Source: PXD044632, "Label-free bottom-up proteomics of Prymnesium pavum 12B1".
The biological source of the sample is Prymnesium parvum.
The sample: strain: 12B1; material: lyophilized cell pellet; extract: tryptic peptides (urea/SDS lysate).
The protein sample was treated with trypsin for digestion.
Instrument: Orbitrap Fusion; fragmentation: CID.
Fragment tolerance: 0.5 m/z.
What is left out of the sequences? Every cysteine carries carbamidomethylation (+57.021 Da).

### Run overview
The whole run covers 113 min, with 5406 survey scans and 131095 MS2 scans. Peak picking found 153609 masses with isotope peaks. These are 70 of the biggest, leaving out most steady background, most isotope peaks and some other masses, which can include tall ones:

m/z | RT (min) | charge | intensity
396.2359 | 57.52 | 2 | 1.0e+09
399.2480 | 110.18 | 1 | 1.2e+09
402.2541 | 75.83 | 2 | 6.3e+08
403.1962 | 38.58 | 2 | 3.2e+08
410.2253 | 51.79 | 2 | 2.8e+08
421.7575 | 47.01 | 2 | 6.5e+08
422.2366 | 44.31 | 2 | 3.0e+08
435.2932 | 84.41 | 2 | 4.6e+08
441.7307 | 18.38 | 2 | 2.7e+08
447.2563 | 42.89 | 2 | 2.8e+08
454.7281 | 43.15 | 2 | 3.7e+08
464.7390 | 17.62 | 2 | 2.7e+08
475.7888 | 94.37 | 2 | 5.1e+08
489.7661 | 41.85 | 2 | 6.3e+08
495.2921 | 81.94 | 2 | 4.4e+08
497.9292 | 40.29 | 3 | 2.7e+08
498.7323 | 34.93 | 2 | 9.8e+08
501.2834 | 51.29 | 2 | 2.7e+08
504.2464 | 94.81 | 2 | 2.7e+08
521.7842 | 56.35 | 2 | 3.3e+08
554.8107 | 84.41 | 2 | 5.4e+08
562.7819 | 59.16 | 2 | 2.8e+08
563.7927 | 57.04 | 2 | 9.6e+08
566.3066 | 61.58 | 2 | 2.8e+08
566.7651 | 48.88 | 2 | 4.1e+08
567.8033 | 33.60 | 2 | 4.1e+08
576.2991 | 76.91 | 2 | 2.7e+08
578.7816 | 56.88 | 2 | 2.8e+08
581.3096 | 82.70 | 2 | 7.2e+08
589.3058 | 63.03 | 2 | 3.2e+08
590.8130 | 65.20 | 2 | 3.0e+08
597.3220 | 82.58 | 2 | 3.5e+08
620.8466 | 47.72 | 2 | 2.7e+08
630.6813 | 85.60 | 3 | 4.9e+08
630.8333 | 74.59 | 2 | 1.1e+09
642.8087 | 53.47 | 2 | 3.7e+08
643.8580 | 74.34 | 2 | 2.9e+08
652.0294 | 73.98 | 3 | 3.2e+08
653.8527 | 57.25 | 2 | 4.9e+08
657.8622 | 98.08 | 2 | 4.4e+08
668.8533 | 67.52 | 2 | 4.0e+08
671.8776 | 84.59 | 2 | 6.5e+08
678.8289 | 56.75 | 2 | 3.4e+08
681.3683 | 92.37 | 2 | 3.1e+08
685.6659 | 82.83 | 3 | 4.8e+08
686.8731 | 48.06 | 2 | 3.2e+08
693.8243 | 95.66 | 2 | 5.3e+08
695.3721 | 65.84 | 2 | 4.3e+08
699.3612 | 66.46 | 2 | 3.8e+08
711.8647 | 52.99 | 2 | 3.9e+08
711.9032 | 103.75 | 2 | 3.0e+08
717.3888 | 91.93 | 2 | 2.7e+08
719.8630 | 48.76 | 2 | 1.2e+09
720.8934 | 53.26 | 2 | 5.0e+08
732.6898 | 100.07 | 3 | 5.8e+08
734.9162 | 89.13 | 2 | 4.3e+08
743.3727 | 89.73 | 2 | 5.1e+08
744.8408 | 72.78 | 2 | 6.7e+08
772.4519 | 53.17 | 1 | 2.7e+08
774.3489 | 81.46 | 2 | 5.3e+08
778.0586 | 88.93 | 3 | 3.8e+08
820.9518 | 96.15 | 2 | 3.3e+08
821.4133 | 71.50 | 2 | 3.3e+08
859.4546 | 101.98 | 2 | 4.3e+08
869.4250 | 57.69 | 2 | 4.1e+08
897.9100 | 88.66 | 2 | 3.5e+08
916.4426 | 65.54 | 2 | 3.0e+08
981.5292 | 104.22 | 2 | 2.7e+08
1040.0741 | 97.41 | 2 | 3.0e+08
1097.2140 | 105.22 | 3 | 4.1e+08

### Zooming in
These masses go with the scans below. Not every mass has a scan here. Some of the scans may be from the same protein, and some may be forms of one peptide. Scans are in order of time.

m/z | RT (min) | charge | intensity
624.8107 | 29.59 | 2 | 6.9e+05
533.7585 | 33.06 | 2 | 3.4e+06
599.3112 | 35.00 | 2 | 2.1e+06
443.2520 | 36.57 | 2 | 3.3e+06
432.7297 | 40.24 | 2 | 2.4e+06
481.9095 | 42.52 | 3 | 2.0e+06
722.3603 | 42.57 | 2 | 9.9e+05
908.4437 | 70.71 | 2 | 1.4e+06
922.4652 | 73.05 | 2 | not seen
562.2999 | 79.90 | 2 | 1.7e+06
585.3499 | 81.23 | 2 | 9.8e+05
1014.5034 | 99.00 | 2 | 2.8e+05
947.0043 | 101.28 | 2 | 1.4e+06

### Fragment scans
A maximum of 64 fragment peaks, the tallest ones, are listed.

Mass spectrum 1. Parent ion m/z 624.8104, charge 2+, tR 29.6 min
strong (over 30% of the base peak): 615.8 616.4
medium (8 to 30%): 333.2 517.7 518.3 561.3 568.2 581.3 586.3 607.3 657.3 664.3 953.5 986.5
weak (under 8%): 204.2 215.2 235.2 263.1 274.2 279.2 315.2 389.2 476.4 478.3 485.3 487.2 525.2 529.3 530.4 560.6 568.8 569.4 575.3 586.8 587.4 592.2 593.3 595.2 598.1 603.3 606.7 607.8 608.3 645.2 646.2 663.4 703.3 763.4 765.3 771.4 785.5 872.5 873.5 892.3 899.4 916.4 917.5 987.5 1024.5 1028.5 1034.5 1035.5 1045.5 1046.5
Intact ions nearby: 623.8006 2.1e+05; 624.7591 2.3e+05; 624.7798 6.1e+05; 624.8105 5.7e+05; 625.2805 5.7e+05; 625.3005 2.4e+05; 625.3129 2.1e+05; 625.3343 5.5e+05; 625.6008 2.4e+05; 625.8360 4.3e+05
Interpretation: VYNTNAGPVEGK (firm)
Protein: Alpha-mannosidase (AB1Y20_000024, A0AB34K7S9)
Assigned peaks: 204.2 y2+ | 235.2 a2+ | 263.1 b2+ | 315.2 y3-H2O+ | 333.2 y3+ | 478.3 b4+ | 529.3 y5+ | 586.3 y6+ | 592.2 b5+ | 615.8 precursor-H2O++ | 645.2 b6-H2O+ | 646.2 b6-NH3+ | 657.3 y7+ | 663.4 b6+ | 703.3 b7-NH3+ | 771.4 y8+ | 872.5 y9+ | 873.5 y9+ 13C | 899.4 b9-NH3+ | 916.4 b9+ | 986.5 y10+ | 987.5 y10+ 13C | 1028.5 b10-NH3+ | 1045.5 b10+ | 1046.5 b10+ 13C

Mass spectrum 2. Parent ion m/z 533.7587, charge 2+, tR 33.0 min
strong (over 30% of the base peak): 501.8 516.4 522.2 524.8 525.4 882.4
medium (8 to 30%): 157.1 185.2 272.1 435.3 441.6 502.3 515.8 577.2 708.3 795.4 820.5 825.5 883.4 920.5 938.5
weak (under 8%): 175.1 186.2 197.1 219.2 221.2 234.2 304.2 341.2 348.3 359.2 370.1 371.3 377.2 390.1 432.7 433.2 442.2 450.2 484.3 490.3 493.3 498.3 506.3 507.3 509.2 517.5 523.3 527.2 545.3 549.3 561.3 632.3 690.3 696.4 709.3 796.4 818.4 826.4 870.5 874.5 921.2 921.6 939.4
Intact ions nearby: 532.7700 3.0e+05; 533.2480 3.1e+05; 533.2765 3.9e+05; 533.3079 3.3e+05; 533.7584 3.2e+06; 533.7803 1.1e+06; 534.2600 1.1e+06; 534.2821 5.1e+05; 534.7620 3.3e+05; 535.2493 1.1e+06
Interpretation: FTQIASDER (firm)
Protein: NADPH:adrenodoxin oxidoreductase, mitochondrial (AB1Y20_017249, A0AB34JMJ3)
Assigned peaks: 157.1 y1-H2O+ | 175.1 y1+ | 221.2 a2+ | 304.2 y2+ | 359.2 b3-H2O+ | 377.2 b3+ | 490.3 b4+ | 506.3 y4+ | 524.8 precursor-H2O++ | 561.3 b5+ | 577.2 y5+ | 690.3 y6+ | 818.4 y7+ | 874.5 b8-H2O+

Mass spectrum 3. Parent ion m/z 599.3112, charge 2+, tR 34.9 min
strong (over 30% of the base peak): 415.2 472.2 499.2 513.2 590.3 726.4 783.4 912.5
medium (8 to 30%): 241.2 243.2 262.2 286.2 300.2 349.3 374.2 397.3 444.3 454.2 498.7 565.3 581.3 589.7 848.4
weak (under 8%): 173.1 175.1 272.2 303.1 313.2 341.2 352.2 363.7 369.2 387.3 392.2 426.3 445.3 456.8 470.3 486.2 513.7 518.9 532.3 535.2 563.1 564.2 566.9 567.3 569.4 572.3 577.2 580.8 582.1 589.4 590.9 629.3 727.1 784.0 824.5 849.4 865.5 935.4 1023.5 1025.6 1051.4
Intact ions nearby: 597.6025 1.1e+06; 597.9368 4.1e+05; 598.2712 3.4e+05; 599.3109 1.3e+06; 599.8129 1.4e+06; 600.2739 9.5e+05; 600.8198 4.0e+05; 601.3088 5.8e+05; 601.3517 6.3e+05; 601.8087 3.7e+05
Interpretation: TALEGPPSAAQR (firm)
Protein: NADPH:adrenodoxin oxidoreductase, mitochondrial (AB1Y20_017249, A0AB34JMJ3)
Assigned peaks: 173.1 b2+ | 175.1 y1+ | 286.2 b3+ | 303.1 y2+ | 363.7 y7++ | 374.2 y3+ | 387.3 a4+ | 397.3 b4-H2O+ | 415.2 b4+ | 444.3 a5+ | 454.2 b5-H2O+ | 456.8 y9++ | 472.2 b5+ | 513.2 y10++ | 532.3 y5+ | 569.4 b6+ | 590.3 precursor-H2O++ | 629.3 y6+ | 726.4 y7+ | 783.4 y8+ | 824.5 b9+ | 912.5 y9+ | 1023.5 b11+ | 1025.6 y10+

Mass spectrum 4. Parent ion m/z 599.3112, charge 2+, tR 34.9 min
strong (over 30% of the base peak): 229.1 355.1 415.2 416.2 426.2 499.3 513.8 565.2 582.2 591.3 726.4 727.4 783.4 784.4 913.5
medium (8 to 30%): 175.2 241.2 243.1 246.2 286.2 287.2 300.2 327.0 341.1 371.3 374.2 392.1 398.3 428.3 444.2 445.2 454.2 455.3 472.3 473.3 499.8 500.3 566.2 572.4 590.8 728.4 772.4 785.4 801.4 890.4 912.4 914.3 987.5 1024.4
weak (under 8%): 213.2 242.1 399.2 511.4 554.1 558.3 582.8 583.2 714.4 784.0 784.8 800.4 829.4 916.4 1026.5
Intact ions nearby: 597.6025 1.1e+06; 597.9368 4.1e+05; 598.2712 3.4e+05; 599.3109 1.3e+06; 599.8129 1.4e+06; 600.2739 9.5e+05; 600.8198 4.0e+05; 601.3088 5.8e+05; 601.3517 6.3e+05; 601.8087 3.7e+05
The same precursor as scan 3 and at about the same time. Shared peaks include scan 3's b4+, b5+, y1+, y3+, y7+, y8+ and y9+.
Interpretation: TALEGPPSAAQR (firm)
Protein: NADPH:adrenodoxin oxidoreductase, mitochondrial (AB1Y20_017249, A0AB34JMJ3)
Assigned peaks: 175.2 y1+ | 286.2 b3+ or y2-NH3+ | 374.2 y3+ | 415.2 b4+ | 428.3 y4-NH3+ | 444.2 a5+ | 445.2 y4+ | 454.2 b5-H2O+ | 472.3 b5+ | 513.8 y10++ | 726.4 y7+ | 783.4 y8+ | 912.4 y9+

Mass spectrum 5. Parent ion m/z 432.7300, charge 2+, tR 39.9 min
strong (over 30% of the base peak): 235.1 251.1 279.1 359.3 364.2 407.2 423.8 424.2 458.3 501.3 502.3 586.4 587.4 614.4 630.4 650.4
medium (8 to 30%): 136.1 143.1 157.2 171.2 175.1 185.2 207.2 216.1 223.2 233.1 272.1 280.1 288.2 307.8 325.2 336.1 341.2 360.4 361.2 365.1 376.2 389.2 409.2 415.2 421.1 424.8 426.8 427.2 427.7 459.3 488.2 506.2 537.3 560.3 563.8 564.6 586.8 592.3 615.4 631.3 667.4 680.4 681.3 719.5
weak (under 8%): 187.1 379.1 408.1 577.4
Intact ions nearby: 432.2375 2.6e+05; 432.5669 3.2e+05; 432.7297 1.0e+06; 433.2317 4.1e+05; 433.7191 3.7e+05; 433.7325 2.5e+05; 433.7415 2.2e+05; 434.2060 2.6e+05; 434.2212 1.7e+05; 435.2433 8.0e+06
Interpretation: YDGAVALR (firm)
Protein: SPX domain-containing protein (AB1Y20_005746, A0AB34J0G9)
Assigned peaks: 175.1 y1+ | 251.1 a2+ | 279.1 b2+ | 288.2 y2+ | 336.1 b3+ | 341.2 y3-H2O+ | 359.3 y3+ | 360.4 y3+ 13C | 379.1 a4+ | 389.2 b4-H2O+ | 407.2 b4+ | 408.1 b4+ 13C | 423.8 precursor-H2O++ | 458.3 y4+ | 459.3 y4+ 13C | 488.2 b5-H2O+ | 506.2 b5+ | 577.4 b6+ | 586.4 y6+

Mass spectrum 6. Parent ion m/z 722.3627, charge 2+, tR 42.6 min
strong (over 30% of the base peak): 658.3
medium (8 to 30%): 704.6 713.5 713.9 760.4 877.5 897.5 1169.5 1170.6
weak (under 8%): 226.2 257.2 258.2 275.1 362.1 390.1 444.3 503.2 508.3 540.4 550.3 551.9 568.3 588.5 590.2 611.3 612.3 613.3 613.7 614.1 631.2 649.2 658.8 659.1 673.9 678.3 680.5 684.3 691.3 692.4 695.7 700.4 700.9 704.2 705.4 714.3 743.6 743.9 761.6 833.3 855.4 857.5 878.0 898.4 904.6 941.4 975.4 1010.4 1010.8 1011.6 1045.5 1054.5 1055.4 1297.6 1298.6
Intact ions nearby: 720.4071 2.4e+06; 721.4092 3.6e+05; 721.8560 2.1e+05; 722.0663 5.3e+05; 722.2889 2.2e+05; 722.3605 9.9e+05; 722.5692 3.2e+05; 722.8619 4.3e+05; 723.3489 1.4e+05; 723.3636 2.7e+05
Interpretation: FASQLHEQLDQK (firm)
Protein: SPX domain-containing protein (AB1Y20_005746, A0AB34J0G9)
Assigned peaks: 257.2 y2-H2O+ | 258.2 y2-NH3+ | 275.1 y2+ | 390.1 y3+ | 503.2 y4+ | 631.2 y5+ | 684.3 b6+ | 713.5 precursor-H2O++ | 760.4 y6+ | 761.6 y6+ 13C | 897.5 y7+ | 898.4 y7+ 13C | 941.4 b8+ | 1054.5 b9+ | 1055.4 b9+ 13C | 1169.5 b10+ | 1170.6 b10+ 13C | 1297.6 b11+ | 1298.6 b11+ 13C

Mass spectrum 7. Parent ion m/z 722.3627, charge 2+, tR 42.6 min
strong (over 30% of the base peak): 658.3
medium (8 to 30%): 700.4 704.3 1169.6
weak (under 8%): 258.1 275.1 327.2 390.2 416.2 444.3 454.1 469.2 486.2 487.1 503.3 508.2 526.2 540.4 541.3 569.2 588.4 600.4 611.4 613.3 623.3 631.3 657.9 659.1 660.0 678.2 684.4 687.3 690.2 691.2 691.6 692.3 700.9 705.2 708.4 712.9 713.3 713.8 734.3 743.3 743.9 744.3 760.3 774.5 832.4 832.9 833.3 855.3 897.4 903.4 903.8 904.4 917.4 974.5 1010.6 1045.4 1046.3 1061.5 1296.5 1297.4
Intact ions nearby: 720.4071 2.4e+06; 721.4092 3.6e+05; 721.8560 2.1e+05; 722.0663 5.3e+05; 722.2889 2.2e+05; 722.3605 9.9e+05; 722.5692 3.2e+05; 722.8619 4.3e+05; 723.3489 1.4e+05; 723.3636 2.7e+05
The same precursor as scan 6 and at about the same time. Recurring here: scan 6's b10+, y2+, y3+, y5+ and y7+.
Interpretation: FASQLHEQLDQK (good)
Protein: SPX domain-containing protein (AB1Y20_005746, A0AB34J0G9)
Assigned peaks: 258.1 y2-NH3+ | 275.1 y2+ | 390.2 y3+ | 631.3 y5+ | 713.3 precursor-H2O++ | 743.3 y6-NH3+ | 897.4 y7+ | 1010.6 y8+ | 1169.6 b10+

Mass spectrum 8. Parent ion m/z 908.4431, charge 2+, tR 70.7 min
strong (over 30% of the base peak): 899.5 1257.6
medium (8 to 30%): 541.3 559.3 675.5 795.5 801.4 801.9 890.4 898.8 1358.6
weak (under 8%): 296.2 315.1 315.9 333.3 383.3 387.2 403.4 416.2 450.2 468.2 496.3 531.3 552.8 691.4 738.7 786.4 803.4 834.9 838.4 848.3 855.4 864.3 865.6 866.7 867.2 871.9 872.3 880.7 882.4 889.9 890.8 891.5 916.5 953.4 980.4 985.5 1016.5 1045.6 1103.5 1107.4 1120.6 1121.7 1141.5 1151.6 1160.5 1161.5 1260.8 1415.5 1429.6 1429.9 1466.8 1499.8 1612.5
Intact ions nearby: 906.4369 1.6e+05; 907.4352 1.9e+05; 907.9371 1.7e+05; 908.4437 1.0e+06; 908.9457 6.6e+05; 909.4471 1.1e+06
Interpretation: ILCATPDELQGSDVAAR (firm)
Protein: NADPH:adrenodoxin oxidoreductase, mitochondrial (AB1Y20_017249, A0AB34JMJ3)
Assigned peaks: 387.2 b3+ | 416.2 y4+ | 541.3 b5-H2O+ | 559.3 b5+ | 675.5 y7+ | 795.5 y15++ | 803.4 y8+ | 882.4 b8-H2O+ | 899.5 precursor-H2O++ | 916.5 y9+ | 985.5 a9+ | 1045.6 y10+ | 1141.5 b10+ | 1160.5 y11+ | 1257.6 y12+ | 1358.6 y13+ | 1499.8 b14+

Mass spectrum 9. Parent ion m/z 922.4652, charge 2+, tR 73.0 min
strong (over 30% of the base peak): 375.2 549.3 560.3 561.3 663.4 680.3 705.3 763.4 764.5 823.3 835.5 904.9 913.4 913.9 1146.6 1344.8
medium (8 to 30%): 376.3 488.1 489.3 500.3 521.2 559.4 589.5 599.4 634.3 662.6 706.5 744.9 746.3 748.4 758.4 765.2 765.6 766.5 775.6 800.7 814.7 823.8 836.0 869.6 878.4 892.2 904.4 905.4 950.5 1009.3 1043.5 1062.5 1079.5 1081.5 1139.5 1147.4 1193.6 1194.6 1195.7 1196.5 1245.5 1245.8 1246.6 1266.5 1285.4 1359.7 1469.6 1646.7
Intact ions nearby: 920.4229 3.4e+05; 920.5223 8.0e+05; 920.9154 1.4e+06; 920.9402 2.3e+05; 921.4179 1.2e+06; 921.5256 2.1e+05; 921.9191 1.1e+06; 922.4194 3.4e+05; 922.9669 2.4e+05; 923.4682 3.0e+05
Interpretation: VETAVVVGNGNVALDCAR (good)
Protein: NADPH:adrenodoxin oxidoreductase, mitochondrial (AB1Y20_017249, A0AB34JMJ3)
Assigned peaks: 500.3 b5+ | 521.2 y4+ | 599.4 b6+ | 634.3 y5+ | 680.3 b7-H2O+ | 705.3 y6+ | 869.6 b9+ | 913.9 precursor-H2O++ | 1139.5 b12+ | 1146.6 y11+ | 1147.4 y11+ 13C | 1193.6 b13-NH3+ | 1245.8 y12+ | 1344.8 y13+

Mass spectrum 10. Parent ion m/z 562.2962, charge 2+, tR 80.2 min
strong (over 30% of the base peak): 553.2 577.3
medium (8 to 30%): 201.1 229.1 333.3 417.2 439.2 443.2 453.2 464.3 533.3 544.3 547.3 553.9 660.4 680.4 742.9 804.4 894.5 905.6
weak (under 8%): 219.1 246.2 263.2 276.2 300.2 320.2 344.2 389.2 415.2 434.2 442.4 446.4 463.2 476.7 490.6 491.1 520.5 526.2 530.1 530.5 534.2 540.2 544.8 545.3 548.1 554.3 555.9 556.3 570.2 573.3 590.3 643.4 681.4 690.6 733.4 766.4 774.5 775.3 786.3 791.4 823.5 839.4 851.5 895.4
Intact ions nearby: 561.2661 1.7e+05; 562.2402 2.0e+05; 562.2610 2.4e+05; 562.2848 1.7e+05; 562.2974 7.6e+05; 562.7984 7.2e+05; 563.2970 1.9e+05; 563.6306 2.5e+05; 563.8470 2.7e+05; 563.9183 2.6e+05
Interpretation: FATNLLMSAR (firm)
Protein: Alpha-mannosidase (AB1Y20_000024, A0AB34K7S9)
Assigned peaks: 201.1 b2-H2O+ | 219.1 b2+ | 229.1 y2-NH3+ | 246.2 y2+ | 320.2 b3+ | 333.3 y3+ | 417.2 b4-NH3+ | 434.2 b4+ | 453.2 y8++ | 464.3 y4+ | 547.3 b5+ | 548.1 b5+ 13C | 553.2 precursor-H2O++ | 577.3 y5+ | 643.4 b6-NH3+ | 660.4 b6+ | 791.4 b7+ | 804.4 y7+ | 905.6 y8+

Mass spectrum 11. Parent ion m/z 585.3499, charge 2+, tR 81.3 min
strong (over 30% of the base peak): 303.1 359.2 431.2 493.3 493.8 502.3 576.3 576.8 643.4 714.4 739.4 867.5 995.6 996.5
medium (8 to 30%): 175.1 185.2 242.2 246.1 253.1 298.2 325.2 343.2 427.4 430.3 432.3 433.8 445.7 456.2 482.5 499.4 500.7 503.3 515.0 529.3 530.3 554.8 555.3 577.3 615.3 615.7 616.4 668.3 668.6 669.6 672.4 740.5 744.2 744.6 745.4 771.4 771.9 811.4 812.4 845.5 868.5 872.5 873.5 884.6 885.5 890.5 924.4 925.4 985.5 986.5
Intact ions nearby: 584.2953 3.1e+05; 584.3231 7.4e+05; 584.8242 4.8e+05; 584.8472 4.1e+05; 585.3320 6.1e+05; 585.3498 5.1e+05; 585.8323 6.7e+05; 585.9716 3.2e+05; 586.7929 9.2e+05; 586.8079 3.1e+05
Interpretation: ALTGLANVALAR (firm)
Protein: AAA+ ATPase domain-containing protein (AB1Y20_004261, A0AB34J8M1)
Assigned peaks: 175.1 y1+ | 185.2 b2+ | 246.1 y2+ | 325.2 b4-H2O+ | 343.2 b4+ | 359.2 y3+ | 430.3 y4+ | 456.2 b5+ | 493.3 y10++ | 499.4 a6+ | 529.3 y5+ | 576.8 precursor-H2O++ | 643.4 y6+ | 714.4 y7+ | 811.4 b9+ | 884.6 y9+ | 985.5 y10+ | 995.6 b11+

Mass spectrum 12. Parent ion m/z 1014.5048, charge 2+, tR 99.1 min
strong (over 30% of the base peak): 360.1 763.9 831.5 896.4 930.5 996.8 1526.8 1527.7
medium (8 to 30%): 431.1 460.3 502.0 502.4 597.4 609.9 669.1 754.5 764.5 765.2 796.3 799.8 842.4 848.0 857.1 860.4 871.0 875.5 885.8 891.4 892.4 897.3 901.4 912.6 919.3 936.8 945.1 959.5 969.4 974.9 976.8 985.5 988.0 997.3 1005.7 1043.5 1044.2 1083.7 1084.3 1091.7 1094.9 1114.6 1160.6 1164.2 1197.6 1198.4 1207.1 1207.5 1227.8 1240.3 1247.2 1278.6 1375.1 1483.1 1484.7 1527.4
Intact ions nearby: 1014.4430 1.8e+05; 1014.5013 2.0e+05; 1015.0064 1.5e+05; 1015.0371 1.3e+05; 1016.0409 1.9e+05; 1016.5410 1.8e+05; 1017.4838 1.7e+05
Interpretation: [Acetyl]-MDAAAPTTLAIVYHAPESK (firm)
Protein: AAA+ ATPase domain-containing protein (AB1Y20_004261, A0AB34J8M1)
Assigned peaks: 360.1 b3+ | 431.1 b4+ | 460.3 y4+ | 763.9 y14++ | 831.5 y7+ | 896.4 b9-H2O+ | 897.3 b9-H2O+ 13C | 930.5 y8+ | 985.5 b10+ | 1005.7 precursor-H2O++ | 1043.5 y9+ | 1114.6 y10+ | 1197.6 b12+ | 1198.4 b12+ 13C | 1227.8 y11+ | 1526.8 y14+

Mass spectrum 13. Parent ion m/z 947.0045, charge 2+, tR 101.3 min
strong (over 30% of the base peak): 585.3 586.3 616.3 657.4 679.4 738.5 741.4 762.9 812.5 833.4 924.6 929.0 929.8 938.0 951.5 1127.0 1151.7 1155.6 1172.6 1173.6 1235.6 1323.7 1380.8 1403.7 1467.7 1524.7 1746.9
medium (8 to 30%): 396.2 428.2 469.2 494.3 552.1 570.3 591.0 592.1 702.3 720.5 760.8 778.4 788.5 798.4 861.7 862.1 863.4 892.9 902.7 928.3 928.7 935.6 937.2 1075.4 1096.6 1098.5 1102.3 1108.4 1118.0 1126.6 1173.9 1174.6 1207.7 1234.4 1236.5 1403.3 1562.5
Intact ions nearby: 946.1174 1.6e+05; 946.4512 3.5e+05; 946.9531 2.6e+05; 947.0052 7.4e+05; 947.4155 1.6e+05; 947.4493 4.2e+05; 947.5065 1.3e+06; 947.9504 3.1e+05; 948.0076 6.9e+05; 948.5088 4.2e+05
Interpretation: VAVVGSGPAGFYTADQLLK (firm)
Protein: NADPH:adrenodoxin oxidoreductase, mitochondrial (AB1Y20_017249, A0AB34JMJ3)
Assigned peaks: 570.3 b7+ | 616.3 y5+ | 720.5 b9-H2O+ | 738.5 b9+ | 762.9 y15++ | 788.5 y7+ | 812.5 y16++ | 862.1 y17++ | 938.0 precursor-H2O++ | 951.5 y8+ | 1098.5 y9+ | 1155.6 y10+ | 1323.7 y12+ | 1380.8 y13+ | 1467.7 y14+ | 1524.7 y15+ | 1746.9 b18+

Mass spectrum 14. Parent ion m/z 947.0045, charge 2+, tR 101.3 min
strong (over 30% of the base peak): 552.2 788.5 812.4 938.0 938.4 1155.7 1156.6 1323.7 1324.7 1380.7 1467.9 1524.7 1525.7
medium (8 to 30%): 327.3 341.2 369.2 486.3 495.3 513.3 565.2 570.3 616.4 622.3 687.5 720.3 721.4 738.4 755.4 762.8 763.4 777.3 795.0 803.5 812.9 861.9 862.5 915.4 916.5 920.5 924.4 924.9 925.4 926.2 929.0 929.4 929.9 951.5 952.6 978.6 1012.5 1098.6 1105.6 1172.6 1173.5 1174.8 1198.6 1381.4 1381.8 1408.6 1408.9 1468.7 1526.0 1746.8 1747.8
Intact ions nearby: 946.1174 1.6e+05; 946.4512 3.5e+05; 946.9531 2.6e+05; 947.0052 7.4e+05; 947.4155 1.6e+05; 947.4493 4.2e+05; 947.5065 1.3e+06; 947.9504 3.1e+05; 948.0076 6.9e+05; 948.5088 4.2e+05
The same precursor as scan 13 and at about the same time. Shared peaks include scan 13's y10+, y12+, y13+, y14+, y15+, y15++, y16++ and y17++.
Interpretation: VAVVGSGPAGFYTADQLLK (firm)
Protein: NADPH:adrenodoxin oxidoreductase, mitochondrial (AB1Y20_017249, A0AB34JMJ3)
Assigned peaks: 341.2 a4+ | 369.2 b4+ | 495.3 b6-H2O+ | 513.3 b6+ | 570.3 b7+ | 616.4 y5+ | 687.5 y6+ | 720.3 b9-H2O+ | 721.4 b9-H2O+ 13C | 738.4 b9+ | 762.8 y15++ | 788.5 y7+ | 803.5 y16-H2O++ | 812.4 y16++ | 861.9 y17++ | 938.0 precursor-H2O++ | 951.5 y8+ | 952.6 y8+ 13C | 1098.6 y9+ | 1105.6 b12+ | 1155.7 y10+ | 1156.6 y10+ 13C | 1323.7 y12+ | 1324.7 y12+ 13C | 1380.7 y13+ | 1467.9 y14+ | 1468.7 y14+ 13C | 1524.7 y15+ | 1525.7 y15+ 13C | 1746.8 b18+ | 1747.8 b18+ 13C

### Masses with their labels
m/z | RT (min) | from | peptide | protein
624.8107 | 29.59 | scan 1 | VYNTNAGPVEGK | Alpha-mannosidase (A0AB34K7S9)
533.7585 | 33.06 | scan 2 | FTQIASDER | NADPH:adrenodoxin oxidoreductase, mitochondrial (A0AB34JMJ3)
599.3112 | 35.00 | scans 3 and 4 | TALEGPPSAAQR | NADPH:adrenodoxin oxidoreductase, mitochondrial (A0AB34JMJ3)
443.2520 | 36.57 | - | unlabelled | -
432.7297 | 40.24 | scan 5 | YDGAVALR | SPX domain-containing protein (A0AB34J0G9)
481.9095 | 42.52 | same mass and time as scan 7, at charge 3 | FASQLHEQLDQK | SPX domain-containing protein (A0AB34J0G9)
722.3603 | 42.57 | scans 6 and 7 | FASQLHEQLDQK | SPX domain-containing protein (A0AB34J0G9)
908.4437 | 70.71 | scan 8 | ILCATPDELQGSDVAAR | NADPH:adrenodoxin oxidoreductase, mitochondrial (A0AB34JMJ3)
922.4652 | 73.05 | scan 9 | VETAVVVGNGNVALDCAR | NADPH:adrenodoxin oxidoreductase, mitochondrial (A0AB34JMJ3)
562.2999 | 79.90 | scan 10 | FATNLLMSAR | Alpha-mannosidase (A0AB34K7S9)
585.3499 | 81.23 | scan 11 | ALTGLANVALAR | AAA+ ATPase domain-containing protein (A0AB34J8M1)
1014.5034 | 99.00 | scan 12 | [Acetyl]-MDAAAPTTLAIVYHAPESK | AAA+ ATPase domain-containing protein (A0AB34J8M1)
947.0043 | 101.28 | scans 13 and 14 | VAVVGSGPAGFYTADQLLK | NADPH:adrenodoxin oxidoreductase, mitochondrial (A0AB34JMJ3)

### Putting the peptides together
- Scans 1 and 10: 2 peptides of Alpha-mannosidase (AB1Y20_000024, A0AB34K7S9). These scans cover residues 73-84 and 415-424 of its 1123 residues.
- Scans 2, 3, 4, 8, 9, 13 and 14: 5 peptides of NADPH:adrenodoxin oxidoreductase, mitochondrial (AB1Y20_017249, A0AB34JMJ3). These scans cover residues 15-33, 71-79, 158-192 and 311-322 of its 471 residues.
- Scans 5, 6 and 7: 2 peptides of SPX domain-containing protein (AB1Y20_005746, A0AB34J0G9). These scans cover residues 84-95 and 273-280 of its 574 residues.
- Scans 11 and 12: 2 peptides of AAA+ ATPase domain-containing protein (AB1Y20_004261, A0AB34J8M1). These scans cover residues 1-19 and 1413-1424 of its 2211 residues.